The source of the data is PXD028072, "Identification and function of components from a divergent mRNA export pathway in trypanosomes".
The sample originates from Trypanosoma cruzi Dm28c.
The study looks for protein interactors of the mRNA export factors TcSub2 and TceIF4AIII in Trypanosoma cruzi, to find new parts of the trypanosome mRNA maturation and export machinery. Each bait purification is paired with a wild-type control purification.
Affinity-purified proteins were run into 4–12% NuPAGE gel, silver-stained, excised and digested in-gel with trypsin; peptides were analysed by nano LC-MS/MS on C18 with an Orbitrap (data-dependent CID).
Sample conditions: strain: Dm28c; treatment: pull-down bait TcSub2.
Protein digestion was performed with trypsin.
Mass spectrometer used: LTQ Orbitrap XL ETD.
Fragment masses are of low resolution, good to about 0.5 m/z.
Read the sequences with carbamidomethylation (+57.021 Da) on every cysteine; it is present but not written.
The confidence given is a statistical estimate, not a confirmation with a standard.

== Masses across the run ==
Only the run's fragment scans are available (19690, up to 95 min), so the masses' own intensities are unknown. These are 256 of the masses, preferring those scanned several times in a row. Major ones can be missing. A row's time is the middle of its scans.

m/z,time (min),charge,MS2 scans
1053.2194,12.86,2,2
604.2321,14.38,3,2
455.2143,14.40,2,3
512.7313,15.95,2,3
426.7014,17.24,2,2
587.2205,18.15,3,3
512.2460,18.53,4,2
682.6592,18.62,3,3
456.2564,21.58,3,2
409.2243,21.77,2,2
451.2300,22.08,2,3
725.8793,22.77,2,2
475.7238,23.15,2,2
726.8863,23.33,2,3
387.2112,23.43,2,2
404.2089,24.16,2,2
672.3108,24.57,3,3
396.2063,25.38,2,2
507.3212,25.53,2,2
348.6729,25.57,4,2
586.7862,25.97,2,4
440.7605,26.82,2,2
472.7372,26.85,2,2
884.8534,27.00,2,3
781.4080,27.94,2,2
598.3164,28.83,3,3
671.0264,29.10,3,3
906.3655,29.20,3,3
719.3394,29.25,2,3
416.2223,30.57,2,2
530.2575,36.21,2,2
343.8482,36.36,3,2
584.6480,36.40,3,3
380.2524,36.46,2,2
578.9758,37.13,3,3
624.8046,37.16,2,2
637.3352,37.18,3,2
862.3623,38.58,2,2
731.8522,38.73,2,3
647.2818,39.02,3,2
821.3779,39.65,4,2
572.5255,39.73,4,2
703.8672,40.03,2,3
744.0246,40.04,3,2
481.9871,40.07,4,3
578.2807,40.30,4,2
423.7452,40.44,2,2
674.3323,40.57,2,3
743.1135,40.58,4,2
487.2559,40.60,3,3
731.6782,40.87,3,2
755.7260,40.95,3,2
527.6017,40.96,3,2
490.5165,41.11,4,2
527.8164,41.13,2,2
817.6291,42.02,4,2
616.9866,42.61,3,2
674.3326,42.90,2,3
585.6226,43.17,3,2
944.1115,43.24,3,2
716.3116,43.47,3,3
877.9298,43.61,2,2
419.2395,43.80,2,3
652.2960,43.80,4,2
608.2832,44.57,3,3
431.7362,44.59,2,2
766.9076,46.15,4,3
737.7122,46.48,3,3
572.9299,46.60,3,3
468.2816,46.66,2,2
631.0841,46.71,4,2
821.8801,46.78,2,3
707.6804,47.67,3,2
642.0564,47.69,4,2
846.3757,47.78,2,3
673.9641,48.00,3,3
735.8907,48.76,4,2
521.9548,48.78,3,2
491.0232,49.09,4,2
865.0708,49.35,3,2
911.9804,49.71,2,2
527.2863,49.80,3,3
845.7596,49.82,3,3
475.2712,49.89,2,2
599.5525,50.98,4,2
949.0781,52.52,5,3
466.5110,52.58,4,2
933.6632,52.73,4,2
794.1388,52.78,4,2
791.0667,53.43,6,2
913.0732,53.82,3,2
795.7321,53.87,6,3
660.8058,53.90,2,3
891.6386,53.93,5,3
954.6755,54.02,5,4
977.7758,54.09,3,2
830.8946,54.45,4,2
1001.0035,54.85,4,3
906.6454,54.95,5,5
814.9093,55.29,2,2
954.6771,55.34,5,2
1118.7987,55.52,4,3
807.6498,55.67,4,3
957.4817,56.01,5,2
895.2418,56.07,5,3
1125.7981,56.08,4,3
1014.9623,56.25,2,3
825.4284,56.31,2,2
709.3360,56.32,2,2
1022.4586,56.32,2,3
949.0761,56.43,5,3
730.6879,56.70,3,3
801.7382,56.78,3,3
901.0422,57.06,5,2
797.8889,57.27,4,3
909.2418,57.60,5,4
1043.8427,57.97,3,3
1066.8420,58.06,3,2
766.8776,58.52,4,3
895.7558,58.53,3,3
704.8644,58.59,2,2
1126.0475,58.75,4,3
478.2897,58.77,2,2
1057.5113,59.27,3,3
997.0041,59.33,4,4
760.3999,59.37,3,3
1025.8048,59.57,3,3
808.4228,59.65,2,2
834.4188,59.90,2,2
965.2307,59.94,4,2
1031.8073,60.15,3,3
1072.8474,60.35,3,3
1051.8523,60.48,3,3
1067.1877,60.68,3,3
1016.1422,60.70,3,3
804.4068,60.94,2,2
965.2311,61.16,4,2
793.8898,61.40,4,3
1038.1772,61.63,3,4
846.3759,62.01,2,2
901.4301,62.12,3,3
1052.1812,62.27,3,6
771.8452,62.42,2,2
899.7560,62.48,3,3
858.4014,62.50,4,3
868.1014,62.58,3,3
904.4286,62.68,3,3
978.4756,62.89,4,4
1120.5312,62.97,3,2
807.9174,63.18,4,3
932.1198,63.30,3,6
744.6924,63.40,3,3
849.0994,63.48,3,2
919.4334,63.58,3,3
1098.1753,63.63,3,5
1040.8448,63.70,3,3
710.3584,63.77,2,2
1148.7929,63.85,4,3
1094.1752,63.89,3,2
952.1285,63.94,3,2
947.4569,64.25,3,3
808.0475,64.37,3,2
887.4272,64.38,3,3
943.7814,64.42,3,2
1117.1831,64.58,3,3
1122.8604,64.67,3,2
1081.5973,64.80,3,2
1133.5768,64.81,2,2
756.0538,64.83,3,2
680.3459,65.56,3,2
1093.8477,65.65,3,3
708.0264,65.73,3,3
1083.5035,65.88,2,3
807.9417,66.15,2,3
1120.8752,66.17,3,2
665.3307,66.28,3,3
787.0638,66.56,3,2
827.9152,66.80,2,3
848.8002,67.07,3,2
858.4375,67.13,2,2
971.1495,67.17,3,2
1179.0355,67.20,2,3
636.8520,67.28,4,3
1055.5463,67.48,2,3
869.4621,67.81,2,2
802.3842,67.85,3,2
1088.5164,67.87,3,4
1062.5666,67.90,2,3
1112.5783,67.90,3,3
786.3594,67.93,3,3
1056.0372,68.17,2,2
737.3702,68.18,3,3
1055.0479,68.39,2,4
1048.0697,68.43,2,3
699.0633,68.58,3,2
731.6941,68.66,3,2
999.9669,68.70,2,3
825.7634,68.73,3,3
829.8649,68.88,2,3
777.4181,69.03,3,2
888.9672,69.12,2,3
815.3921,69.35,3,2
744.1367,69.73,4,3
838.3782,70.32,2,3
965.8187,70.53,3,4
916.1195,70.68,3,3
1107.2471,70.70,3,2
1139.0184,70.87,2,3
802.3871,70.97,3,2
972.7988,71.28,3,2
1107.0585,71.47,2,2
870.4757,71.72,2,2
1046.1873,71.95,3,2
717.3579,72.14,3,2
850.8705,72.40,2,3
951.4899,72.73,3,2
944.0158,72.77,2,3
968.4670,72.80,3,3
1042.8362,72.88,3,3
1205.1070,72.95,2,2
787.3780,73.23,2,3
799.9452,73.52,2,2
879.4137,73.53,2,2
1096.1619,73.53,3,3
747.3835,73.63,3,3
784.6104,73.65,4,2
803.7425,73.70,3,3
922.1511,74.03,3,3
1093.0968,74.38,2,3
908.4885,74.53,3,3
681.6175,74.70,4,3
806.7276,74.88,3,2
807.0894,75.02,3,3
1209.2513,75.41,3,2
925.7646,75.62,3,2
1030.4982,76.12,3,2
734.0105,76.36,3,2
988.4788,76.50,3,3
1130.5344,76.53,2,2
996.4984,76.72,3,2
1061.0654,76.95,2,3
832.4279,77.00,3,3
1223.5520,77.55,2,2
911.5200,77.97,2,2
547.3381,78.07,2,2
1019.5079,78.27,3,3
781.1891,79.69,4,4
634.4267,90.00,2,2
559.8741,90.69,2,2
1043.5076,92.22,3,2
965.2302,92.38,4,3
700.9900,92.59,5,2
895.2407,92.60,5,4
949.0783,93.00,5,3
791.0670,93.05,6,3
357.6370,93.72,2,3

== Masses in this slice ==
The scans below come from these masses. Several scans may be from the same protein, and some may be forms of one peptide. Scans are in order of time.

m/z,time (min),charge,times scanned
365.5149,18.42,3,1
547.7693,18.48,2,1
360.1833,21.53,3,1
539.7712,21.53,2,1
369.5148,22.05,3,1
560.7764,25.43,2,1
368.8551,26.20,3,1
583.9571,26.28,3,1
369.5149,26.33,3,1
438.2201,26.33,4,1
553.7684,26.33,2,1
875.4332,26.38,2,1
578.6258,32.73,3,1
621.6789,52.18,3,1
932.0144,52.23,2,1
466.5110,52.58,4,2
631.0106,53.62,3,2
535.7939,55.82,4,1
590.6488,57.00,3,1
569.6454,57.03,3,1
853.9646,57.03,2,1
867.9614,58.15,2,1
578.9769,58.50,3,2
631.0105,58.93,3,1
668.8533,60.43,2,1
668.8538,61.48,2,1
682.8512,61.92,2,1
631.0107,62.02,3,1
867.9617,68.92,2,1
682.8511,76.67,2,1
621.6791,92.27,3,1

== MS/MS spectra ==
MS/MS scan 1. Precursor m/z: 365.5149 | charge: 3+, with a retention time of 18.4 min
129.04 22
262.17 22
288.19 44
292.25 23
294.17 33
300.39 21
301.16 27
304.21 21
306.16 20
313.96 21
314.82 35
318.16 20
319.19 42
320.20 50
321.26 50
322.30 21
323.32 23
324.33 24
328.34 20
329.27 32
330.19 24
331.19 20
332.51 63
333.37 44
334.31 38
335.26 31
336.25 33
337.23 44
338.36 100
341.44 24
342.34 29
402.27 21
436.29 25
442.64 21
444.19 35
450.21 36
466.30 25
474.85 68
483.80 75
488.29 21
Fragment assignments:
294.17 y(2)
450.21 y(4)
402.27 y(7) 2+
483.80 y(8) 2+
292.25 b(2)
323.32 b(5) 2+
474.85 b(8) 2+
129.04 y(1)-H2O
Proposed peptide: KYTDHGVM[+15.9949]K
Assignment confidence: 0.99
Source protein: RNA helicase (TCDM_04204, V5B1V6)

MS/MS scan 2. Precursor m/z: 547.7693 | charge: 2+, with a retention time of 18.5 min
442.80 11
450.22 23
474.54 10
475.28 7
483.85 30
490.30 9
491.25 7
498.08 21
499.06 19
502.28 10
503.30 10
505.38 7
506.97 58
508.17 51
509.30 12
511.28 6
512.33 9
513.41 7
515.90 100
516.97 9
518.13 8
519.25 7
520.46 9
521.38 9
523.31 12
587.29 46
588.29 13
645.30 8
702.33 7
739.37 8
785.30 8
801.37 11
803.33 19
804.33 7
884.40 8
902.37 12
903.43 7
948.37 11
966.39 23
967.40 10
Fragment assignments:
450.22 y(4)
587.29 y(5)
803.33 y(7)
966.39 y(8)
483.85 y(8) 2+
645.30 b(5)
801.37 b(7)
948.37 b(8)
785.30 y(7)-H2O
588.29 y(5) isotope
804.33 y(7) isotope
967.40 y(8) isotope
Proposed peptide: KYTDHGVM[+15.9949]K
Assignment confidence: 0.99
Source protein: RNA helicase (TCDM_04204, V5B1V6)

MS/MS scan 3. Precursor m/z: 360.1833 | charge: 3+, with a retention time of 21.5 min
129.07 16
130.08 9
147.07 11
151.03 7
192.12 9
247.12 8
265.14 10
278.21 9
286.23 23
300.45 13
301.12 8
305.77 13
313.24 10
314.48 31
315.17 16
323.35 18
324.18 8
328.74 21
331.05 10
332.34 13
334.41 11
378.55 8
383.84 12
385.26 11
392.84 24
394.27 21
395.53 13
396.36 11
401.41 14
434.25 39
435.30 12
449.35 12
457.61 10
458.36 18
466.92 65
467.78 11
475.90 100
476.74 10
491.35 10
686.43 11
Relative to scan 1, the neutral mass is about 15.99 Da lighter. The peaks in common include scan 1's b(5) 2+. Shifted by that mass, divided by the ion's charge: scan 1's b(8) 2+ to 466.92, y(2) to 278.21, y(4) to 434.25, y(7) 2+ to 394.27, y(8) 2+ to 475.90.
Fragment assignments:
147.07 y(1)
278.21 y(2)
434.25 y(4)
286.23 y(5) 2+
686.43 y(6)
394.27 y(7) 2+
475.90 y(8) 2+
323.35 b(5) 2+
401.41 b(7) 2+
466.92 b(8) 2+
129.07 y(1)-H2O
314.48 b(5)-H2O 2+
435.30 y(4) isotope
Proposed peptide: KYTDHGVMK
Assignment confidence: 0.99
Source protein: RNA helicase (TCDM_04204, V5B1V6)

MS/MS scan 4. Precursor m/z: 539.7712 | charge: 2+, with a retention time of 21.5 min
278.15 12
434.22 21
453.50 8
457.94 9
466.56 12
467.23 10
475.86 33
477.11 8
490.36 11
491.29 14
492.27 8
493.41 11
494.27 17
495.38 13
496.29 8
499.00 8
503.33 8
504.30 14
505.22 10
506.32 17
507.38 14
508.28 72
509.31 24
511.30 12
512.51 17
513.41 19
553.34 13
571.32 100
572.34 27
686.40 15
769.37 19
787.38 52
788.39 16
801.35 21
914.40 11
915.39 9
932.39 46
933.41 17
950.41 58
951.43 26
Same neutral mass as scan 3, in a different charge state and at about the same time. The peaks in common include that scan's y(2), y(4), y(6) and y(8) 2+.
Fragment assignments:
278.15 y(2)
434.22 y(4)
571.32 y(5)
686.40 y(6)
787.38 y(7)
950.41 y(8)
475.86 y(8) 2+
508.28 b(4)
801.35 b(7)
932.39 b(8)
769.37 y(7)-H2O
491.29 b(4)-NH3
914.40 b(8)-H2O
509.31 b(4) isotope
572.34 y(5) isotope
788.39 y(7) isotope
951.43 y(8) isotope
Proposed peptide: KYTDHGVMK
Assignment confidence: 0.99
Source protein: RNA helicase (TCDM_04204, V5B1V6)

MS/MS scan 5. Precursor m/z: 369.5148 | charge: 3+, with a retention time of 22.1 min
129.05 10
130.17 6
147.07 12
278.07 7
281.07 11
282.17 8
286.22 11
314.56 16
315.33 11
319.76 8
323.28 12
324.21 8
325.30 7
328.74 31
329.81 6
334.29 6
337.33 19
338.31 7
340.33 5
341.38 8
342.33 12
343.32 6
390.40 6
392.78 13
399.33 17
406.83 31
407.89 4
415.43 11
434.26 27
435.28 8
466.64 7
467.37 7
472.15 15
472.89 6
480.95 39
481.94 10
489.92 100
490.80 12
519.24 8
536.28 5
Compared with scan 3, this peptide measures about 27.99 Da heavier. Recurring here: scan 3's y(1), y(2), y(4) and y(5) 2+. Shifted by that mass, divided by the ion's charge: scan 3's b(5) 2+ to 337.33, b(7) 2+ to 415.43, b(8) 2+ to 480.95, y(8) 2+ to 489.92.
Fragment assignments:
147.07 y(1)
278.07 y(2)
434.26 y(4)
286.22 y(5) 2+
489.92 y(8) 2+
536.28 b(4)
337.33 b(5) 2+
415.43 b(7) 2+
480.95 b(8) 2+
129.05 y(1)-H2O
435.28 y(4) isotope
Proposed peptide: KYT[+27.9949]DHGVMK
Assignment confidence: 0.80
Source protein: RNA helicase (TCDM_04204, V5B1V6), if the peptide is right

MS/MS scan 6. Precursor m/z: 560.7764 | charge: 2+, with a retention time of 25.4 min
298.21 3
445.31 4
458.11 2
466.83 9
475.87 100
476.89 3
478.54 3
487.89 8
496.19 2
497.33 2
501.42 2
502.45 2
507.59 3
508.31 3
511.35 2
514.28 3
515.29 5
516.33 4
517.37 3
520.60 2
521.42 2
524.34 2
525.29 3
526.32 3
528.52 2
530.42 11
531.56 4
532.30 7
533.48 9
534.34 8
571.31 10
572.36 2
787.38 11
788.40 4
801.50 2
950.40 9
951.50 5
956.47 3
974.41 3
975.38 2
Against scan 4, this peptide measures about 42.01 Da heavier. Recurring here: that scan's y(5), y(7), y(8) and y(8) 2+. Moved by the same mass: scan 4's b(8) to 974.41.
Fragment assignments:
571.31 y(5)
787.38 y(7)
950.40 y(8)
475.87 y(8) 2+
974.41 b(8)
487.89 b(8) 2+
466.83 y(8)-H2O 2+
532.30 b(4)-H2O
956.47 b(8)-H2O
572.36 y(5) isotope
788.40 y(7) isotope
951.50 y(8) isotope
975.38 b(8) isotope
Proposed peptide: [+42.0106]-KYTDHGVMK
Assignment confidence: 0.85
Source protein: RNA helicase (TCDM_04204, V5B1V6)

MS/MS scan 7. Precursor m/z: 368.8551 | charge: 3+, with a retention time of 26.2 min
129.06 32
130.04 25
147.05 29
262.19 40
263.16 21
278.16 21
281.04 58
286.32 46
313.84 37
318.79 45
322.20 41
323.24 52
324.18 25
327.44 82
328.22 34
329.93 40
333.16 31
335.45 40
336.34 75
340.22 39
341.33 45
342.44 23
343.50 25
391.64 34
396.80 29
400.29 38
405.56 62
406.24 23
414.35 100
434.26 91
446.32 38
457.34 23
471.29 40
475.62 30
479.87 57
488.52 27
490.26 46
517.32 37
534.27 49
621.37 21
Compared with scan 3, the neutral mass is about 26.02 Da heavier. Recurring here: that scan's y(1), y(2), y(4), y(5) 2+ and y(8) 2+. Moved by the same mass, divided by the ion's charge: scan 3's b(5) 2+ to 336.34, b(7) 2+ to 414.35, b(8) 2+ to 479.87.
Fragment assignments:
147.05 y(1)
278.16 y(2)
434.26 y(4)
286.32 y(5) 2+
343.50 y(6) 2+
475.62 y(8) 2+
534.27 b(4)
336.34 b(5) 2+
414.35 b(7) 2+
479.87 b(8) 2+
129.06 y(1)-H2O
Proposed peptide: [+26.0157]-KYTDHGVMK
Assignment confidence: 0.75
Source protein: RNA helicase (TCDM_04204, V5B1V6), if the peptide is right

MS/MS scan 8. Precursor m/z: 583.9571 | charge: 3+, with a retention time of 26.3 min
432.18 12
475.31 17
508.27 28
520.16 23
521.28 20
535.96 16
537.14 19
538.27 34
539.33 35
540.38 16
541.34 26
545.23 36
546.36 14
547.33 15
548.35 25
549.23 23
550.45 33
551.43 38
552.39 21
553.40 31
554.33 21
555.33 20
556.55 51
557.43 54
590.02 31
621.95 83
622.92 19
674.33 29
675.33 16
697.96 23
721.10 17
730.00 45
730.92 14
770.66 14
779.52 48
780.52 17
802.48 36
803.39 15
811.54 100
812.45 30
Compared with scan 3, this peptide measures about 671.32 Da heavier. Moved by the same mass, divided by the ion's charge: scan 3's y(5) 2+ to 621.95 (y(10) 2+ here), y(7) 2+ to 730.00 (y(12) 2+ here), y(8) 2+ to 811.54 (y(13) 2+ here).
Fragment assignments:
432.18 y(3)
545.23 y(4)
674.33 y(5)
802.48 y(6)
553.40 y(9) 2+
621.95 y(10) 2+
730.00 y(12) 2+
811.54 y(13) 2+
508.27 b(4)
546.36 y(4) isotope
675.33 y(5) isotope
803.39 y(6) isotope
Proposed peptide: KYTDHGVM[+15.9949]KELQER
Assignment confidence: 0.99
Source protein: RNA helicase (TCDM_04204, V5B1V6)

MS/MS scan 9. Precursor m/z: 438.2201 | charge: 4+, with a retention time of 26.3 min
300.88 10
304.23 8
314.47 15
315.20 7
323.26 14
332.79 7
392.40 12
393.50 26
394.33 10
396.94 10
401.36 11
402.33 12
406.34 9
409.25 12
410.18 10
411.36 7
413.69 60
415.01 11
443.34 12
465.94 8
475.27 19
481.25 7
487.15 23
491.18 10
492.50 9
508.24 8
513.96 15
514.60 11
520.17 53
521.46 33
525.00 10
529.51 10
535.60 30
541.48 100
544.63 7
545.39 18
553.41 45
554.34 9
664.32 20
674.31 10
The same neutral mass as scan 8, at another charge and at about the same time. The peaks in common include scan 8's b(4), y(4), y(5) and y(9) 2+.
Fragment assignments:
304.23 y(2)
545.39 y(4)
674.31 y(5)
525.00 y(8) 2+
553.41 y(9) 2+
541.48 y(13) 3+
508.24 b(4)
323.26 b(5) 2+
401.36 b(7) 2+
491.18 b(4)-NH3
Proposed peptide: KYTDHGVM[+15.9949]KELQER
Assignment confidence: 0.99
Source protein: RNA helicase (TCDM_04204, V5B1V6)

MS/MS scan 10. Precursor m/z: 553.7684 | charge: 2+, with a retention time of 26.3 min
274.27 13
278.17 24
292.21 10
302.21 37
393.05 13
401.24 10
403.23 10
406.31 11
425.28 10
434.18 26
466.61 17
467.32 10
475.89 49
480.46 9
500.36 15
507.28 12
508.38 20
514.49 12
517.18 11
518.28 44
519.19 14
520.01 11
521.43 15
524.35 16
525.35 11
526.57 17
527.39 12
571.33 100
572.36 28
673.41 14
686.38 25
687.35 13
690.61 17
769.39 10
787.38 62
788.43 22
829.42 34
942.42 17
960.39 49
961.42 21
Compared with scan 3, the neutral mass is about 27.99 Da heavier. The peaks in common include scan 3's y(2), y(4), y(6) and y(8) 2+.
Fragment assignments:
278.17 y(2)
434.18 y(4)
571.33 y(5)
686.38 y(6)
787.38 y(7)
475.89 y(8) 2+
673.41 b(5)
829.42 b(7)
960.39 b(8)
769.39 y(7)-H2O
302.21 b(2)-H2O
403.23 b(3)-H2O
518.28 b(4)-H2O
942.42 b(8)-H2O
292.21 a(2)
572.36 y(5) isotope
687.35 y(6) isotope
788.43 y(7) isotope
961.42 b(8) isotope
Proposed peptide: [+27.9949]-KYTDHGVMK
Assignment confidence: 0.85
Source protein: RNA helicase (TCDM_04204, V5B1V6)

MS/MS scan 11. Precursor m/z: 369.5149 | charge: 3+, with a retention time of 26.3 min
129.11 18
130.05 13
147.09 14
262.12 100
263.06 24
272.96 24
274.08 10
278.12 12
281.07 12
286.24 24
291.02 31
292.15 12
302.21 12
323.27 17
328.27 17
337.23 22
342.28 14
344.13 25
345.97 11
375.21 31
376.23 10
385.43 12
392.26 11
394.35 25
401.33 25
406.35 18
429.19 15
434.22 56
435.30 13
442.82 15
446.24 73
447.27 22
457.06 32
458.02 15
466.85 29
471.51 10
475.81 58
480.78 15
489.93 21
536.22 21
Fragment assignments:
147.09 y(1)
278.12 y(2)
434.22 y(4)
286.24 y(5) 2+
394.35 y(7) 2+
475.81 y(8) 2+
536.22 b(4)
337.23 b(5) 2+
480.78 b(8) 2+
129.11 a(1) or y(1)-H2O
435.30 y(4) isotope
Proposed peptide: [+27.9949]-KYTDHGVMK
Assignment confidence: 0.40
Alternative assignments: KYT[+27.9949]DHGVMK (0.40)
Source protein: RNA helicase (TCDM_04204, V5B1V6), if the peptide is right

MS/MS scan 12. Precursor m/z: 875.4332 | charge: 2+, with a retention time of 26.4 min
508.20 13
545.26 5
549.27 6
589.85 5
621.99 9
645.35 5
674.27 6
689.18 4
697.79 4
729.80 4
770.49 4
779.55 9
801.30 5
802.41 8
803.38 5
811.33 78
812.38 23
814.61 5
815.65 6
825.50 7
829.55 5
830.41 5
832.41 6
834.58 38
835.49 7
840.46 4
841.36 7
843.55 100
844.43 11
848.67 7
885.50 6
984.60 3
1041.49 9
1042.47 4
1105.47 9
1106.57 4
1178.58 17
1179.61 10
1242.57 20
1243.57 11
Same neutral mass as scan 8, at another charge and at about the same time. The peaks in common include scan 8's b(4), y(4), y(6), y(10) 2+, y(12) 2+ and y(13) 2+.
Fragment assignments:
545.26 y(4)
802.41 y(6)
1105.47 y(9)
1242.57 y(10)
621.99 y(10) 2+
729.80 y(12) 2+
811.33 y(13) 2+
508.20 b(4)
645.35 b(5)
801.30 b(7)
803.38 y(6) isotope
1106.57 y(9) isotope
1243.57 y(10) isotope
Proposed peptide: KYTDHGVM[+15.9949]KELQER
Assignment confidence: 0.99
Source protein: RNA helicase (TCDM_04204, V5B1V6)

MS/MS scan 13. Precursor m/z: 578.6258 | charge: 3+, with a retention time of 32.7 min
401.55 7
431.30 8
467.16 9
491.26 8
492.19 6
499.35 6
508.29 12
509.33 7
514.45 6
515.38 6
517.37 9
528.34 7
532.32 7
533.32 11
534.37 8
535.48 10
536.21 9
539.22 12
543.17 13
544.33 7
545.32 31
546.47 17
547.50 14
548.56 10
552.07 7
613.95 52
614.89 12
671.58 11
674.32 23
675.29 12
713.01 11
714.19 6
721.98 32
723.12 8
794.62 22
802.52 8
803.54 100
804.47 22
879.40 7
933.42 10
Relative to scan 8, the neutral mass is about 15.99 Da lighter. Shared peaks include that scan's b(4), y(4), y(5) and y(6). Shifted by that mass, divided by the ion's charge: that scan's y(10) 2+ to 613.95, y(12) 2+ to 721.98, y(13) 2+ to 803.54.
Fragment assignments:
545.32 y(4)
674.32 y(5)
802.52 y(6)
933.42 y(7)
613.95 y(10) 2+
671.58 y(11) 2+
721.98 y(12) 2+
803.54 y(13) 2+
508.29 b(4)
528.34 y(4)-NH3
713.01 y(12)-H2O 2+
794.62 y(13)-H2O 2+
491.26 b(4)-NH3
467.16 y(7) 2+ or b(8) 2+
536.21 y(13) 3+ or y(9)-H2O 2+
675.29 y(5) isotope
Proposed peptide: KYTDHGVMKELQER
Assignment confidence: 0.99
Source protein: RNA helicase (TCDM_04204, V5B1V6)

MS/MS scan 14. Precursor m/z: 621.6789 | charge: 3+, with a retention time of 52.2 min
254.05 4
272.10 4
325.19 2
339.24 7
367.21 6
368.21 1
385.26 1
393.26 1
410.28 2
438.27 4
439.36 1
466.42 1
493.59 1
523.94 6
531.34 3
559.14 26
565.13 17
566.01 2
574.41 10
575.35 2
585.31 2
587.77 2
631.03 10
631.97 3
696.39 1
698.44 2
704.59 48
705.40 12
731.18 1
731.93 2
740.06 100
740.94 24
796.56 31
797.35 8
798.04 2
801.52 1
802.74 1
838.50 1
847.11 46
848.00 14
Fragment assignments:
523.94 y(8) 2+
574.41 y(9) 2+
631.03 y(10) 2+
704.59 y(11) 2+
740.06 y(12) 2+
796.56 y(13) 2+
847.11 y(14) 2+
565.13 y(14) 3+
272.10 b(3)
559.14 y(14)-H2O 3+
254.05 b(3)-H2O
367.21 b(4)-H2O
438.27 b(5)-H2O
585.31 b(6)-H2O
368.21 b(4)-H2O isotope
439.36 b(5)-H2O isotope
Proposed peptide: GLTIAFLTDEEKEIKR
Assignment confidence: 0.99
Source protein: RNA helicase (TCDM_04204, V5B1V6)

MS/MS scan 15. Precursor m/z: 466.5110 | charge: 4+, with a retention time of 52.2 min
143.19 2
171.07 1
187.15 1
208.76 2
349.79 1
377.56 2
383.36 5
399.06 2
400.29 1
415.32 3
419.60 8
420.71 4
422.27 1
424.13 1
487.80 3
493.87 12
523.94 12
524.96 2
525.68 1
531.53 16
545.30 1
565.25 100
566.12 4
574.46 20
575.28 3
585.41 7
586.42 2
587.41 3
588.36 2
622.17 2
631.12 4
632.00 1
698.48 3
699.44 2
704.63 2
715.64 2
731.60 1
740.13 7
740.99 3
Same neutral mass as scan 14, in a different charge state and at about the same time. Shared peaks include scan 14's y(8) 2+, y(9) 2+, y(10) 2+, y(11) 2+, y(12) 2+ and y(14) 3+.
Fragment assignments:
208.76 y(3) 2+
523.94 y(8) 2+
574.46 y(9) 2+
383.36 y(9) 3+
631.12 y(10) 2+
704.63 y(11) 2+
740.13 y(12) 2+
493.87 y(12) 3+
565.25 y(14) 3+
585.41 b(6)-H2O
698.48 b(7)-H2O
531.53 b(10) 2+ or y(13) 3+
586.42 b(6)-H2O isotope
Proposed peptide: GLTIAFLTDEEKEIKR
Assignment confidence: 0.99
Source protein: RNA helicase (TCDM_04204, V5B1V6)

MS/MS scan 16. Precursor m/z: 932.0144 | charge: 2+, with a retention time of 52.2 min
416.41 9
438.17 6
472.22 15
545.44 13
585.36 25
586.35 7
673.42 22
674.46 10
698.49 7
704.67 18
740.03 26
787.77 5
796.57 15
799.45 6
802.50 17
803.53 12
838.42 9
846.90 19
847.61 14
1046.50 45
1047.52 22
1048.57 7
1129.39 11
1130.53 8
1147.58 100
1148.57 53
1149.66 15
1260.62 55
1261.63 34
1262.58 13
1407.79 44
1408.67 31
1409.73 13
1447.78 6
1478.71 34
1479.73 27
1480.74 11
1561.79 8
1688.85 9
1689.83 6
The same neutral mass as scan 14, in a different charge state and at about the same time. The peaks in common include scan 14's y(11) 2+, y(12) 2+, y(13) 2+ and y(14) 2+.
Fragment assignments:
416.41 y(3)
545.44 y(4)
673.42 y(5)
802.50 y(6)
1046.50 y(8)
1147.58 y(9)
1260.62 y(10)
1407.79 y(11)
704.67 y(11) 2+
1478.71 y(12)
740.03 y(12) 2+
796.57 y(13) 2+
846.90 y(14) 2+
1447.78 b(13)
1688.85 b(15)
438.17 b(5)-H2O
585.36 b(6)-H2O
698.49 b(7)-H2O
799.45 b(8)-H2O
674.46 y(5) isotope
1047.52 y(8) isotope
1148.57 y(9) isotope
1261.63 y(10) isotope
1408.67 y(11) isotope
1479.73 y(12) isotope
1689.83 b(15) isotope
Proposed peptide: GLTIAFLTDEEKEIKR
Assignment confidence: 0.99
Source protein: RNA helicase (TCDM_04204, V5B1V6)

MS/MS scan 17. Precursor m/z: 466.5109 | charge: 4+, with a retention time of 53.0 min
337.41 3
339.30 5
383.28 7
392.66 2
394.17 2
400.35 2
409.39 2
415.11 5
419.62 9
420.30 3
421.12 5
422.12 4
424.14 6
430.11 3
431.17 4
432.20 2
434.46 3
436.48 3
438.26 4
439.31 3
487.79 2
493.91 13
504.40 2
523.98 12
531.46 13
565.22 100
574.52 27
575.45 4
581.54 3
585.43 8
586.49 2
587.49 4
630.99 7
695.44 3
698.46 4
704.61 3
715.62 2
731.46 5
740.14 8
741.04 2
Same neutral mass as scan 14, at another charge. Shared peaks include scan 14's y(8) 2+, y(9) 2+, y(12) 2+ and y(14) 3+.
Fragment assignments:
523.98 y(8) 2+
574.52 y(9) 2+
740.14 y(12) 2+
493.91 y(12) 3+
565.22 y(14) 3+
585.43 b(6)-H2O
698.46 b(7)-H2O
531.46 b(10) 2+ or y(13) 3+
586.49 b(6)-H2O isotope
Proposed peptide: GLTIAFLTDEEKEIKR
Assignment confidence: 0.99
Source protein: RNA helicase (TCDM_04204, V5B1V6)

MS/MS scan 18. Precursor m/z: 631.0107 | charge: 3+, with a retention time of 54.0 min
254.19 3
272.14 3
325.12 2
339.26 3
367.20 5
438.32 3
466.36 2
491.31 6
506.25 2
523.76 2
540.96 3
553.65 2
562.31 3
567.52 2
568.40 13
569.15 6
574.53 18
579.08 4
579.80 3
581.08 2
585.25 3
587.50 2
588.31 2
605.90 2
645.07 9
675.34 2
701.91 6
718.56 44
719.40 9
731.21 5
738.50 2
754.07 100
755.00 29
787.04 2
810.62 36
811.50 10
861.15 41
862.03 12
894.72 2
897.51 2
Relative to scan 15, the neutral mass is about 28.00 Da heavier. Moved by the same mass, divided by the ion's charge: scan 15's y(10) 2+ to 645.07, y(11) 2+ to 718.56, y(12) 2+ to 754.07, y(14) 3+ to 574.53.
Fragment assignments:
466.36 y(7) 2+
645.07 y(10) 2+
718.56 y(11) 2+
754.07 y(12) 2+
810.62 y(13) 2+
861.15 y(14) 2+
574.53 y(14) 3+
272.14 b(3)
568.40 y(14)-H2O 3+
254.19 b(3)-H2O
367.20 b(4)-H2O
438.32 b(5)-H2O
585.25 b(6)-H2O
Proposed peptide: GLTIAFLT[+27.9949]DEEKEIKR
Assignment confidence: 0.90
Source protein: RNA helicase (TCDM_04204, V5B1V6)

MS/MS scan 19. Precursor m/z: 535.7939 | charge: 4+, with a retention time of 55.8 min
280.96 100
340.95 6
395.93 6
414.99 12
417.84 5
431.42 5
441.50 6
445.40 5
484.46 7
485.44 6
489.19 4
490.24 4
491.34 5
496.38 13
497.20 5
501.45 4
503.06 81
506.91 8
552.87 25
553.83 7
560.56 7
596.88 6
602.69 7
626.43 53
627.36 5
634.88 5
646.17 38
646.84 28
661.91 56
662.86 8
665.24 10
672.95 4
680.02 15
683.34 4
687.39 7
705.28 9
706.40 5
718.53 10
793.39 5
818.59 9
Fragment assignments:
496.38 y(8) 2+
552.87 y(9) 2+
626.43 y(10) 2+
661.91 y(11) 2+
718.53 y(12) 2+
665.24 y(18) 3+
491.34 b(5)
705.28 b(7)
818.59 b(8)
445.40 b(9) 2+
683.34 b(13) 2+
687.39 b(7)-H2O
646.17 y(5) or y(17) 3+
706.40 b(7) isotope
Proposed peptide: FGTKGLTIAFLTDEEKEIK
Assignment confidence: 0.99
Source protein: RNA helicase (TCDM_04204, V5B1V6)

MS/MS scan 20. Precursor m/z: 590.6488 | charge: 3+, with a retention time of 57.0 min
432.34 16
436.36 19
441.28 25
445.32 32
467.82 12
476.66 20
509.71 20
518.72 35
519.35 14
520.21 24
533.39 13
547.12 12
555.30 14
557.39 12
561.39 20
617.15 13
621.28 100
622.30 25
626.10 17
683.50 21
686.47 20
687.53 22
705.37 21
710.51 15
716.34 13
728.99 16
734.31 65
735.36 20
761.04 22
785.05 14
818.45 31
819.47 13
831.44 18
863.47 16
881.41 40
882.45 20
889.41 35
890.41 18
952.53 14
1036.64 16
Compared with scan 19, this peptide measures about 370.22 Da lighter. Recurring here: that scan's b(7), b(8), b(9) 2+ and b(13) 2+. Moved by the same mass, divided by the ion's charge: that scan's y(10) 2+ to 441.28 (y(7) 2+ here), y(11) 2+ to 476.66 (y(8) 2+ here), y(12) 2+ to 533.39 (y(9) 2+ here).
Fragment assignments:
520.21 y(4)
621.28 y(5)
734.31 y(6)
881.41 y(7)
441.28 y(7) 2+
952.53 y(8)
476.66 y(8) 2+
533.39 y(9) 2+
705.37 b(7)
818.45 b(8)
889.41 b(9)
445.32 b(9) 2+
1036.64 b(10)
518.72 b(10) 2+
626.10 b(12) 2+
683.50 b(13) 2+
716.34 y(6)-H2O
436.36 b(9)-H2O 2+
622.30 y(5) isotope
735.36 y(6) isotope
819.47 b(8) isotope
882.45 y(7) isotope
890.41 b(9) isotope
Proposed peptide: FGTKGLTIAFLTDEEK
Assignment confidence: 0.90
Source protein: RNA helicase (TCDM_04204, V5B1V6)

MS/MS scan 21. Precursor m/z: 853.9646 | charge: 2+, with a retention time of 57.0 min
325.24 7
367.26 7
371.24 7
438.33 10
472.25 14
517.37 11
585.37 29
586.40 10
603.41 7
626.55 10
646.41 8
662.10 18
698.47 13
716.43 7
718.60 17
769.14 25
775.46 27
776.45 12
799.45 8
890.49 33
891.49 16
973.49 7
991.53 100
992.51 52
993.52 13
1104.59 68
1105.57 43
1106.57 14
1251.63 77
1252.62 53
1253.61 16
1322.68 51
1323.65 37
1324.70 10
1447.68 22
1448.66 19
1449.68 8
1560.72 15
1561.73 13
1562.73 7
Compared with scan 16, this peptide measures about 156.10 Da lighter. The peaks in common include scan 16's b(13). Moved by the same mass: scan 16's y(5) to 517.37 (y(4) here), y(6) to 646.41 (y(5) here), y(8) to 890.49 (y(7) here), y(9) to 991.53 (y(8) here), y(10) to 1104.59 (y(9) here).
Fragment assignments:
517.37 y(4)
646.41 y(5)
775.46 y(6)
890.49 y(7)
991.53 y(8)
1104.59 y(9)
1251.63 y(10)
626.55 y(10) 2+
1322.68 y(11)
662.10 y(11) 2+
718.60 y(12) 2+
769.14 y(13) 2+
603.41 b(6)
716.43 b(7)
1447.68 b(13)
1560.72 b(14)
371.24 y(3)-H2O
973.49 y(8)-H2O
367.26 b(4)-H2O
438.33 b(5)-H2O
585.37 b(6)-H2O
698.47 b(7)-H2O
799.45 b(8)-H2O
586.40 b(6)-H2O isotope
776.45 y(6) isotope
891.49 y(7) isotope
992.51 y(8) isotope
1105.57 y(9) isotope
1252.62 y(10) isotope
1323.65 y(11) isotope
1448.66 b(13) isotope
1561.73 b(14) isotope
Proposed peptide: GLTIAFLTDEEKEIK
Assignment confidence: 0.99
Source protein: RNA helicase (TCDM_04204, V5B1V6)

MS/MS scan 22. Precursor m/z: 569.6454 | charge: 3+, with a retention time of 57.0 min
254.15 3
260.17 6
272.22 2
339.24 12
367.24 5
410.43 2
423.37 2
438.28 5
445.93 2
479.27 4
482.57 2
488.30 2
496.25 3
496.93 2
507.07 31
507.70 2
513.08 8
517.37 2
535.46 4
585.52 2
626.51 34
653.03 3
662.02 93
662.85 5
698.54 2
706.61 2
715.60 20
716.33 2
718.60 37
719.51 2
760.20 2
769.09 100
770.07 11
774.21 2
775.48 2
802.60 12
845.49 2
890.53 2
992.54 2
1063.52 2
The same neutral mass as scan 21, in a different charge state and at about the same time. Shared peaks include scan 21's b(7), y(6), y(7), y(10) 2+, y(11) 2+, y(12) 2+ and y(13) 2+.
Fragment assignments:
260.17 y(2)
775.48 y(6)
890.53 y(7)
445.93 y(7) 2+
496.25 y(8) 2+
626.51 y(10) 2+
662.02 y(11) 2+
718.60 y(12) 2+
769.09 y(13) 2+
513.08 y(13) 3+
272.22 b(3)
716.33 b(7)
653.03 y(11)-H2O 2+
254.15 b(3)-H2O
367.24 b(4)-H2O
438.28 b(5)-H2O
698.54 b(7)-H2O
715.60 b(13)-H2O 2+
Proposed peptide: GLTIAFLTDEEKEIK
Assignment confidence: 0.99
Source protein: RNA helicase (TCDM_04204, V5B1V6)

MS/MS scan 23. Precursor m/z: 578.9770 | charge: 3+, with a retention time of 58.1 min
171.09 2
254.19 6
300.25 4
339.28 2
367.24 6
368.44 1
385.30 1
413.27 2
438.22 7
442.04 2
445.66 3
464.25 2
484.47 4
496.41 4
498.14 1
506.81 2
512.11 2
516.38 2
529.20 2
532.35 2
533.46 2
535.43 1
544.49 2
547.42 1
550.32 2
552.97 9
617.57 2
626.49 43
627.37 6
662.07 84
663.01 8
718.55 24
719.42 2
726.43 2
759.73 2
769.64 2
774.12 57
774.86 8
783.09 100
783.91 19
Against scan 21, the neutral mass is about 27.99 Da heavier. Shared peaks include scan 21's y(10) 2+, y(11) 2+ and y(12) 2+. Shifted by that mass, divided by the ion's charge: that scan's y(13) 2+ to 783.09.
Fragment assignments:
445.66 y(7) 2+
496.41 y(8) 2+
552.97 y(9) 2+
626.49 y(10) 2+
662.07 y(11) 2+
718.55 y(12) 2+
783.09 y(13) 2+
300.25 b(3)
484.47 b(5)
774.12 y(13)-H2O 2+
774.86 y(13)-NH3 2+
Proposed peptide: GLT[+27.9949]IAFLTDEEKEIK
Assignment confidence: 0.85
Source protein: RNA helicase (TCDM_04204, V5B1V6)

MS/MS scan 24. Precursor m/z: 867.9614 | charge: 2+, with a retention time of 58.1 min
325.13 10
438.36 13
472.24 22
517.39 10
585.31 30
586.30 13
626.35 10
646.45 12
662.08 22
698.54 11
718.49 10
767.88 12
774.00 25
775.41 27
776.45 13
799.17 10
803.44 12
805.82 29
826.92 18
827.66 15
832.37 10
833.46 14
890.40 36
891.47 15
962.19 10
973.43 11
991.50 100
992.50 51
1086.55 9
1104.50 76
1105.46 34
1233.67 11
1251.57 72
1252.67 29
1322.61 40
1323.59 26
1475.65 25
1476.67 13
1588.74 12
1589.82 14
Fragment assignments:
517.39 y(4)
646.45 y(5)
775.41 y(6)
890.40 y(7)
991.50 y(8)
1104.50 y(9)
1251.57 y(10)
626.35 y(10) 2+
1322.61 y(11)
662.08 y(11) 2+
718.49 y(12) 2+
1475.65 b(13)
1588.74 b(14)
973.43 y(8)-H2O
1086.55 y(9)-H2O
1233.67 y(10)-H2O
776.45 y(6) isotope
891.47 y(7) isotope
992.50 y(8) isotope
1105.46 y(9) isotope
1252.67 y(10) isotope
1323.59 y(11) isotope
1476.67 b(13) isotope
Proposed peptide: [+27.9949]-GLTIAFLTDEEKEIK
Assignment confidence: 0.45
Alternative assignments: GLT[+27.9949]IAFLTDEEKEIK (0.40)
Source protein: RNA helicase (TCDM_04204, V5B1V6)

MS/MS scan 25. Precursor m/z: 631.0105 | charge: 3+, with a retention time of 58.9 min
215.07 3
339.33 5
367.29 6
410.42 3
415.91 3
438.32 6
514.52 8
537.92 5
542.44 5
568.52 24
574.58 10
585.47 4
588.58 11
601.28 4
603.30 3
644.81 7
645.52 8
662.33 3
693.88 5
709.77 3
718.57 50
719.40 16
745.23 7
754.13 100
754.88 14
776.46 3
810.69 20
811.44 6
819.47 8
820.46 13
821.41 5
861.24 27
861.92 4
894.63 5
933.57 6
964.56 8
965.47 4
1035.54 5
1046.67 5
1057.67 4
The same precursor as scan 18, but 5 min later. Recurring here: that scan's y(10) 2+, y(11) 2+, y(12) 2+, y(13) 2+, y(14) 2+ and y(14) 3+.
Fragment assignments:
1046.67 y(8)
588.58 y(9) 2+
644.81 y(10) 2+
718.57 y(11) 2+
754.13 y(12) 2+
810.69 y(13) 2+
861.24 y(14) 2+
574.58 y(14) 3+
603.30 b(6)
568.52 y(14)-H2O 3+
367.29 b(4)-H2O
438.32 b(5)-H2O
585.47 b(6)-H2O
Proposed peptide: GLTIAFLT[+27.9949]DEEKEIKR
Assignment confidence: 0.55
Alternative assignments: GLTIAFLTDEEKEIK[+27.9949]R (0.15); GLTIAFLTDEEK[+27.9949]EIKR (0.15)
Source protein: RNA helicase (TCDM_04204, V5B1V6)

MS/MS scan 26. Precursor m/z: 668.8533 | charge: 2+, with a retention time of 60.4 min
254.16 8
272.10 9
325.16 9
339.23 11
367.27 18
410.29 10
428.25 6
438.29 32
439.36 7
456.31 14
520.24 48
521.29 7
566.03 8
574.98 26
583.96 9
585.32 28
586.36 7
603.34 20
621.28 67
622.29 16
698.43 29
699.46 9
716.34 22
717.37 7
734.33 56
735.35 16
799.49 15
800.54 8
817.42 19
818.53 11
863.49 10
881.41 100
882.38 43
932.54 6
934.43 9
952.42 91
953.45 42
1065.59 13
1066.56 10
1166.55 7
Compared with scan 22, this peptide measures about 370.22 Da lighter. The peaks in common include that scan's b(3). Moved by the same mass, divided by the ion's charge: that scan's y(7) to 520.24 (y(4) here), y(13) 2+ to 583.96 (y(10) 2+ here).
Fragment assignments:
520.24 y(4)
621.28 y(5)
734.33 y(6)
881.41 y(7)
952.42 y(8)
1065.59 y(9)
1166.55 y(10)
583.96 y(10) 2+
272.10 b(3)
456.31 b(5)
603.34 b(6)
817.42 b(8)
932.54 b(9)
863.49 y(7)-H2O
934.43 y(8)-H2O
574.98 y(10)-H2O 2+
254.16 b(3)-H2O
367.27 b(4)-H2O
438.29 b(5)-H2O
585.32 b(6)-H2O
698.43 b(7)-H2O
799.49 b(8)-H2O
428.25 a(5)
716.34 b(7) or y(6)-H2O
439.36 b(5)-H2O isotope
521.29 y(4) isotope
586.36 b(6)-H2O isotope
622.29 y(5) isotope
699.46 b(7)-H2O isotope
735.35 y(6) isotope
800.54 b(8)-H2O isotope
818.53 b(8) isotope
882.38 y(7) isotope
953.45 y(8) isotope
1066.56 y(9) isotope
Proposed peptide: GLTIAFLTDEEK
Assignment confidence: 0.99
Source protein: RNA helicase (TCDM_04204, V5B1V6)

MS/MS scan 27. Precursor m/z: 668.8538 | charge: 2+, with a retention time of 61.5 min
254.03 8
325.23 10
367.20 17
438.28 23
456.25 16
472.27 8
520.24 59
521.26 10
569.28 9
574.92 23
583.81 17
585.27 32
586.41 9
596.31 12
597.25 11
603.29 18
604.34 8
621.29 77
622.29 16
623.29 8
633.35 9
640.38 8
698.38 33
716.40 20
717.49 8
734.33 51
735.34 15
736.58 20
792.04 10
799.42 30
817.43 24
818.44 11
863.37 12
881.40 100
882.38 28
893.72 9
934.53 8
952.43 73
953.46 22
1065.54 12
The same precursor as scan 26. Shared peaks include scan 26's b(8), y(4), y(5), y(6), y(7), y(8), y(9) and y(10) 2+.
Fragment assignments:
520.24 y(4)
621.29 y(5)
734.33 y(6)
881.40 y(7)
952.43 y(8)
1065.54 y(9)
583.81 y(10) 2+
640.38 y(11) 2+
456.25 b(5)
603.29 b(6)
716.40 b(7)
817.43 b(8)
863.37 y(7)-H2O
574.92 y(10)-H2O 2+
254.03 b(3)-H2O
367.20 b(4)-H2O
438.28 b(5)-H2O
585.27 b(6)-H2O
698.38 b(7)-H2O
799.42 b(8)-H2O
521.26 y(4) isotope
586.41 b(6)-H2O isotope
604.34 b(6) isotope
622.29 y(5) isotope
717.49 b(7) isotope
735.34 y(6) isotope
818.44 b(8) isotope
882.38 y(7) isotope
953.46 y(8) isotope
Proposed peptide: GLTIAFLTDEEK
Assignment confidence: 0.99
Source protein: RNA helicase (TCDM_04204, V5B1V6)

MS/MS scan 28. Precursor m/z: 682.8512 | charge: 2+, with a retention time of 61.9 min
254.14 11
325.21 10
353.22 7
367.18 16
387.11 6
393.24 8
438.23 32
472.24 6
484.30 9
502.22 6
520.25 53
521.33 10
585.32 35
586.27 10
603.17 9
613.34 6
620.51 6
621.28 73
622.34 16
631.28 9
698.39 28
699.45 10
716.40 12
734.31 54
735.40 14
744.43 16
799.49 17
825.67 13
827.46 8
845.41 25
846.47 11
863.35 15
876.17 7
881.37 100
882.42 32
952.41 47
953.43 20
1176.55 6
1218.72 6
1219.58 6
Compared with scan 27, this peptide measures about 27.99 Da heavier. Recurring here: that scan's y(4), y(5), y(6), y(7) and y(8). Moved by the same mass: that scan's b(5) to 484.30, b(6) to 631.28, b(7) to 744.43, b(8) to 845.41.
Fragment assignments:
520.25 y(4)
621.28 y(5)
734.31 y(6)
881.37 y(7)
952.41 y(8)
484.30 b(5)
631.28 b(6)
744.43 b(7)
845.41 b(8)
1218.72 b(11)
387.11 y(3)-H2O
502.22 y(4)-H2O
603.17 y(5)-H2O
863.35 y(7)-H2O
613.34 b(6)-H2O
827.46 b(8)-H2O
716.40 a(7) or y(6)-H2O
521.33 y(4) isotope
622.34 y(5) isotope
735.40 y(6) isotope
846.47 b(8) isotope
882.42 y(7) isotope
953.43 y(8) isotope
1219.58 b(11) isotope
Proposed peptide: [+27.9949]-GLTIAFLTDEEK
Assignment confidence: 0.50
Alternative assignments: GLT[+27.9949]IAFLTDEEK (0.35)
Source protein: RNA helicase (TCDM_04204, V5B1V6)

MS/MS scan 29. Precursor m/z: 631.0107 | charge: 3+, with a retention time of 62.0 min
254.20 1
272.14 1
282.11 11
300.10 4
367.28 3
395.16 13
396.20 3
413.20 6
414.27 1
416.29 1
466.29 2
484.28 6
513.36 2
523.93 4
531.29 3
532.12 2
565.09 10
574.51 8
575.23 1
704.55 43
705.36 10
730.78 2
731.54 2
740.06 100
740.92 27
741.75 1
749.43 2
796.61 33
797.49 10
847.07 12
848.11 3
Against scan 15, the neutral mass is about 28.00 Da heavier. The peaks in common include that scan's y(8) 2+, y(9) 2+, y(11) 2+ and y(12) 2+.
Fragment assignments:
416.29 y(3)
523.93 y(8) 2+
574.51 y(9) 2+
704.55 y(11) 2+
740.06 y(12) 2+
796.61 y(13) 2+
531.29 y(13) 3+
847.07 y(14) 2+
300.10 b(3)
413.20 b(4)
484.28 b(5)
282.11 b(3)-H2O
395.16 b(4)-H2O
565.09 y(14) 3+ or y(9)-H2O 2+
396.20 b(4)-H2O isotope
414.27 b(4) isotope
Proposed peptide: [+27.9949]-GLTIAFLTDEEKEIKR
Assignment confidence: 0.85
Source protein: RNA helicase (TCDM_04204, V5B1V6)

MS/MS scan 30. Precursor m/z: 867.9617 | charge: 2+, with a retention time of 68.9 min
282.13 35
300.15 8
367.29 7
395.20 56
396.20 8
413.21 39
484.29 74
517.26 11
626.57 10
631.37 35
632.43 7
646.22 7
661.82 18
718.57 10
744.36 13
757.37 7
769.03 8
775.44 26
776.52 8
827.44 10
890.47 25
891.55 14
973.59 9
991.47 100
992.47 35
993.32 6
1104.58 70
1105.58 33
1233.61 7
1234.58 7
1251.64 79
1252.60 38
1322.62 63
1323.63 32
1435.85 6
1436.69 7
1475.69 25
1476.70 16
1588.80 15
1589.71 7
Same neutral mass as scan 23, in a different charge state, but 11 min later. A modification may sit on another residue here, which would move the fragments between the two sites. Shared peaks include that scan's b(3), b(5), y(10) 2+, y(11) 2+ and y(12) 2+.
Fragment assignments:
517.26 y(4)
646.22 y(5)
775.44 y(6)
890.47 y(7)
991.47 y(8)
1104.58 y(9)
1251.64 y(10)
626.57 y(10) 2+
1322.62 y(11)
661.82 y(11) 2+
1435.85 y(12)
718.57 y(12) 2+
769.03 y(13) 2+
300.15 b(3)
413.21 b(4)
484.29 b(5)
631.37 b(6)
744.36 b(7)
1475.69 b(13)
1588.80 b(14)
757.37 y(6)-H2O
1233.61 y(10)-H2O
282.13 b(3)-H2O
395.20 b(4)-H2O
827.44 b(8)-H2O
632.43 b(6) isotope
776.52 y(6) isotope
891.55 y(7) isotope
992.47 y(8) isotope
1105.58 y(9) isotope
1252.60 y(10) isotope
1323.63 y(11) isotope
1436.69 y(12) isotope
1476.70 b(13) isotope
1589.71 b(14) isotope
Proposed peptide: [+27.9949]-GLTIAFLTDEEKEIK
Assignment confidence: 0.90
Source protein: RNA helicase (TCDM_04204, V5B1V6)

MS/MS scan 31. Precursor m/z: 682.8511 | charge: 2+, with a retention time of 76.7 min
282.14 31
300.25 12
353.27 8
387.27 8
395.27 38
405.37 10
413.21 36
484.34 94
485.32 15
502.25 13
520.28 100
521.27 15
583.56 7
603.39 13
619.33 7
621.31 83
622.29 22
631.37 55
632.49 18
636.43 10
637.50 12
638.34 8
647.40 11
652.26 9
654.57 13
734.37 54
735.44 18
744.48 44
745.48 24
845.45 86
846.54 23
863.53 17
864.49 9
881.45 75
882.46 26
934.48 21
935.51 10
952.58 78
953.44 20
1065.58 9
Compared with scan 27, the neutral mass is about 27.99 Da heavier. Shared peaks include that scan's y(4), y(5), y(6), y(7), y(8) and y(9). Moved by the same mass: scan 27's b(5) to 484.34, b(6) to 631.37, b(7) to 744.48, b(8) to 845.45.
Fragment assignments:
405.37 y(3)
520.28 y(4)
621.31 y(5)
734.37 y(6)
881.45 y(7)
952.58 y(8)
1065.58 y(9)
300.25 b(3)
413.21 b(4)
484.34 b(5)
631.37 b(6)
744.48 b(7)
845.45 b(8)
387.27 y(3)-H2O
502.25 y(4)-H2O
863.53 y(7)-H2O
934.48 y(8)-H2O
282.14 b(3)-H2O
395.27 b(4)-H2O
603.39 a(6) or y(5)-H2O
485.32 b(5) isotope
521.27 y(4) isotope
622.29 y(5) isotope
632.49 b(6) isotope
735.44 y(6) isotope
745.48 b(7) isotope
846.54 b(8) isotope
864.49 y(7)-H2O isotope
882.46 y(7) isotope
953.44 y(8) isotope
Proposed peptide: [+27.9949]-GLTIAFLTDEEK
Assignment confidence: 0.90
Source protein: RNA helicase (TCDM_04204, V5B1V6)

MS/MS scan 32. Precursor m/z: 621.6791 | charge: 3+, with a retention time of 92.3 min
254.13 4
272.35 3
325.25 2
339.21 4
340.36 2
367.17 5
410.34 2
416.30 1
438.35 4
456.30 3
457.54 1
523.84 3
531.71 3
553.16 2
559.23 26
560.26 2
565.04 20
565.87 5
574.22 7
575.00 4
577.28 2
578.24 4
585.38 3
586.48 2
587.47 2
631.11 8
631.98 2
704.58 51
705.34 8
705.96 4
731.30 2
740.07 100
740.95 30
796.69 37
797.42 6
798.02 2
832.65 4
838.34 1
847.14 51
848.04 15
The same neutral mass as scan 15, at another charge, but 40 min later. The peaks in common include scan 15's y(8) 2+, y(9) 2+, y(10) 2+, y(11) 2+, y(12) 2+ and y(14) 3+.
Fragment assignments:
523.84 y(8) 2+
574.22 y(9) 2+
631.11 y(10) 2+
704.58 y(11) 2+
740.07 y(12) 2+
796.69 y(13) 2+
847.14 y(14) 2+
565.04 y(14) 3+
272.35 b(3)
456.30 b(5)
559.23 y(14)-H2O 3+
254.13 b(3)-H2O
367.17 b(4)-H2O
438.35 b(5)-H2O
585.38 b(6)-H2O
Proposed peptide: GLTIAFLTDEEKEIKR
Assignment confidence: 0.99
Source protein: RNA helicase (TCDM_04204, V5B1V6)

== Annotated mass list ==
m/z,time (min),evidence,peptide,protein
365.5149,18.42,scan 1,KYTDHGVM[+15.9949]K,RNA helicase (V5B1V6)
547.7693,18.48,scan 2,KYTDHGVM[+15.9949]K,RNA helicase (V5B1V6)
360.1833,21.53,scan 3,KYTDHGVMK,RNA helicase (V5B1V6)
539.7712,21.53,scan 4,KYTDHGVMK,RNA helicase (V5B1V6)
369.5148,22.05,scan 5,KYT[+27.9949]DHGVMK (uncertain),"RNA helicase (V5B1V6), if the peptide is right"
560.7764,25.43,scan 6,[+42.0106]-KYTDHGVMK,RNA helicase (V5B1V6)
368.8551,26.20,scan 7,[+26.0157]-KYTDHGVMK (uncertain),"RNA helicase (V5B1V6), if the peptide is right"
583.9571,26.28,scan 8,KYTDHGVM[+15.9949]KELQER,RNA helicase (V5B1V6)
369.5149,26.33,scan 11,[+27.9949]-KYTDHGVMK (only a guess),"RNA helicase (V5B1V6), if the peptide is right"
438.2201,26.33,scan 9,KYTDHGVM[+15.9949]KELQER,RNA helicase (V5B1V6)
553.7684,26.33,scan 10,[+27.9949]-KYTDHGVMK,RNA helicase (V5B1V6)
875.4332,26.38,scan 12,KYTDHGVM[+15.9949]KELQER,RNA helicase (V5B1V6)
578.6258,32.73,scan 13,KYTDHGVMKELQER,RNA helicase (V5B1V6)
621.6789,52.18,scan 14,GLTIAFLTDEEKEIKR,RNA helicase (V5B1V6)
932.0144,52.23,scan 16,GLTIAFLTDEEKEIKR,RNA helicase (V5B1V6)
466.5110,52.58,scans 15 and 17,GLTIAFLTDEEKEIKR,RNA helicase (V5B1V6)
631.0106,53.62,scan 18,GLTIAFLT[+27.9949]DEEKEIKR,RNA helicase (V5B1V6)
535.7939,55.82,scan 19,FGTKGLTIAFLTDEEKEIK,RNA helicase (V5B1V6)
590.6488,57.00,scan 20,FGTKGLTIAFLTDEEK,RNA helicase (V5B1V6)
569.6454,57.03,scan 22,GLTIAFLTDEEKEIK,RNA helicase (V5B1V6)
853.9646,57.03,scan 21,GLTIAFLTDEEKEIK,RNA helicase (V5B1V6)
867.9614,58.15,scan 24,[+27.9949]-GLTIAFLTDEEKEIK (site uncertain),RNA helicase (V5B1V6)
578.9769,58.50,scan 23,GLT[+27.9949]IAFLTDEEKEIK,RNA helicase (V5B1V6)
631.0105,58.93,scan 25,GLTIAFLT[+27.9949]DEEKEIKR (site uncertain),RNA helicase (V5B1V6)
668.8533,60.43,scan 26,GLTIAFLTDEEK,RNA helicase (V5B1V6)
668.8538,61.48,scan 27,GLTIAFLTDEEK,RNA helicase (V5B1V6)
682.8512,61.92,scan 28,[+27.9949]-GLTIAFLTDEEK (site uncertain),RNA helicase (V5B1V6)
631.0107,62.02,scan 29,[+27.9949]-GLTIAFLTDEEKEIKR,RNA helicase (V5B1V6)
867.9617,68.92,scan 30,[+27.9949]-GLTIAFLTDEEKEIK,RNA helicase (V5B1V6)
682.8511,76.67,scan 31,[+27.9949]-GLTIAFLTDEEK,RNA helicase (V5B1V6)
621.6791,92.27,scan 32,GLTIAFLTDEEKEIKR,RNA helicase (V5B1V6)

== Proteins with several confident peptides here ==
- Scans 1, 2, 3, 4, 6, 8, 9, 10, 12, 13, 14, 15, 16, 17, 18, 19, 20, 21, 22, 23, 24, 25, 26, 27, 28, 29, 30, 31 and 32: 7 peptides of RNA helicase (TCDM_04204, V5B1V6). These scans cover residues 377-396 and 400-413 of its 436 residues. Scans 5, 7 and 11 may belong here too.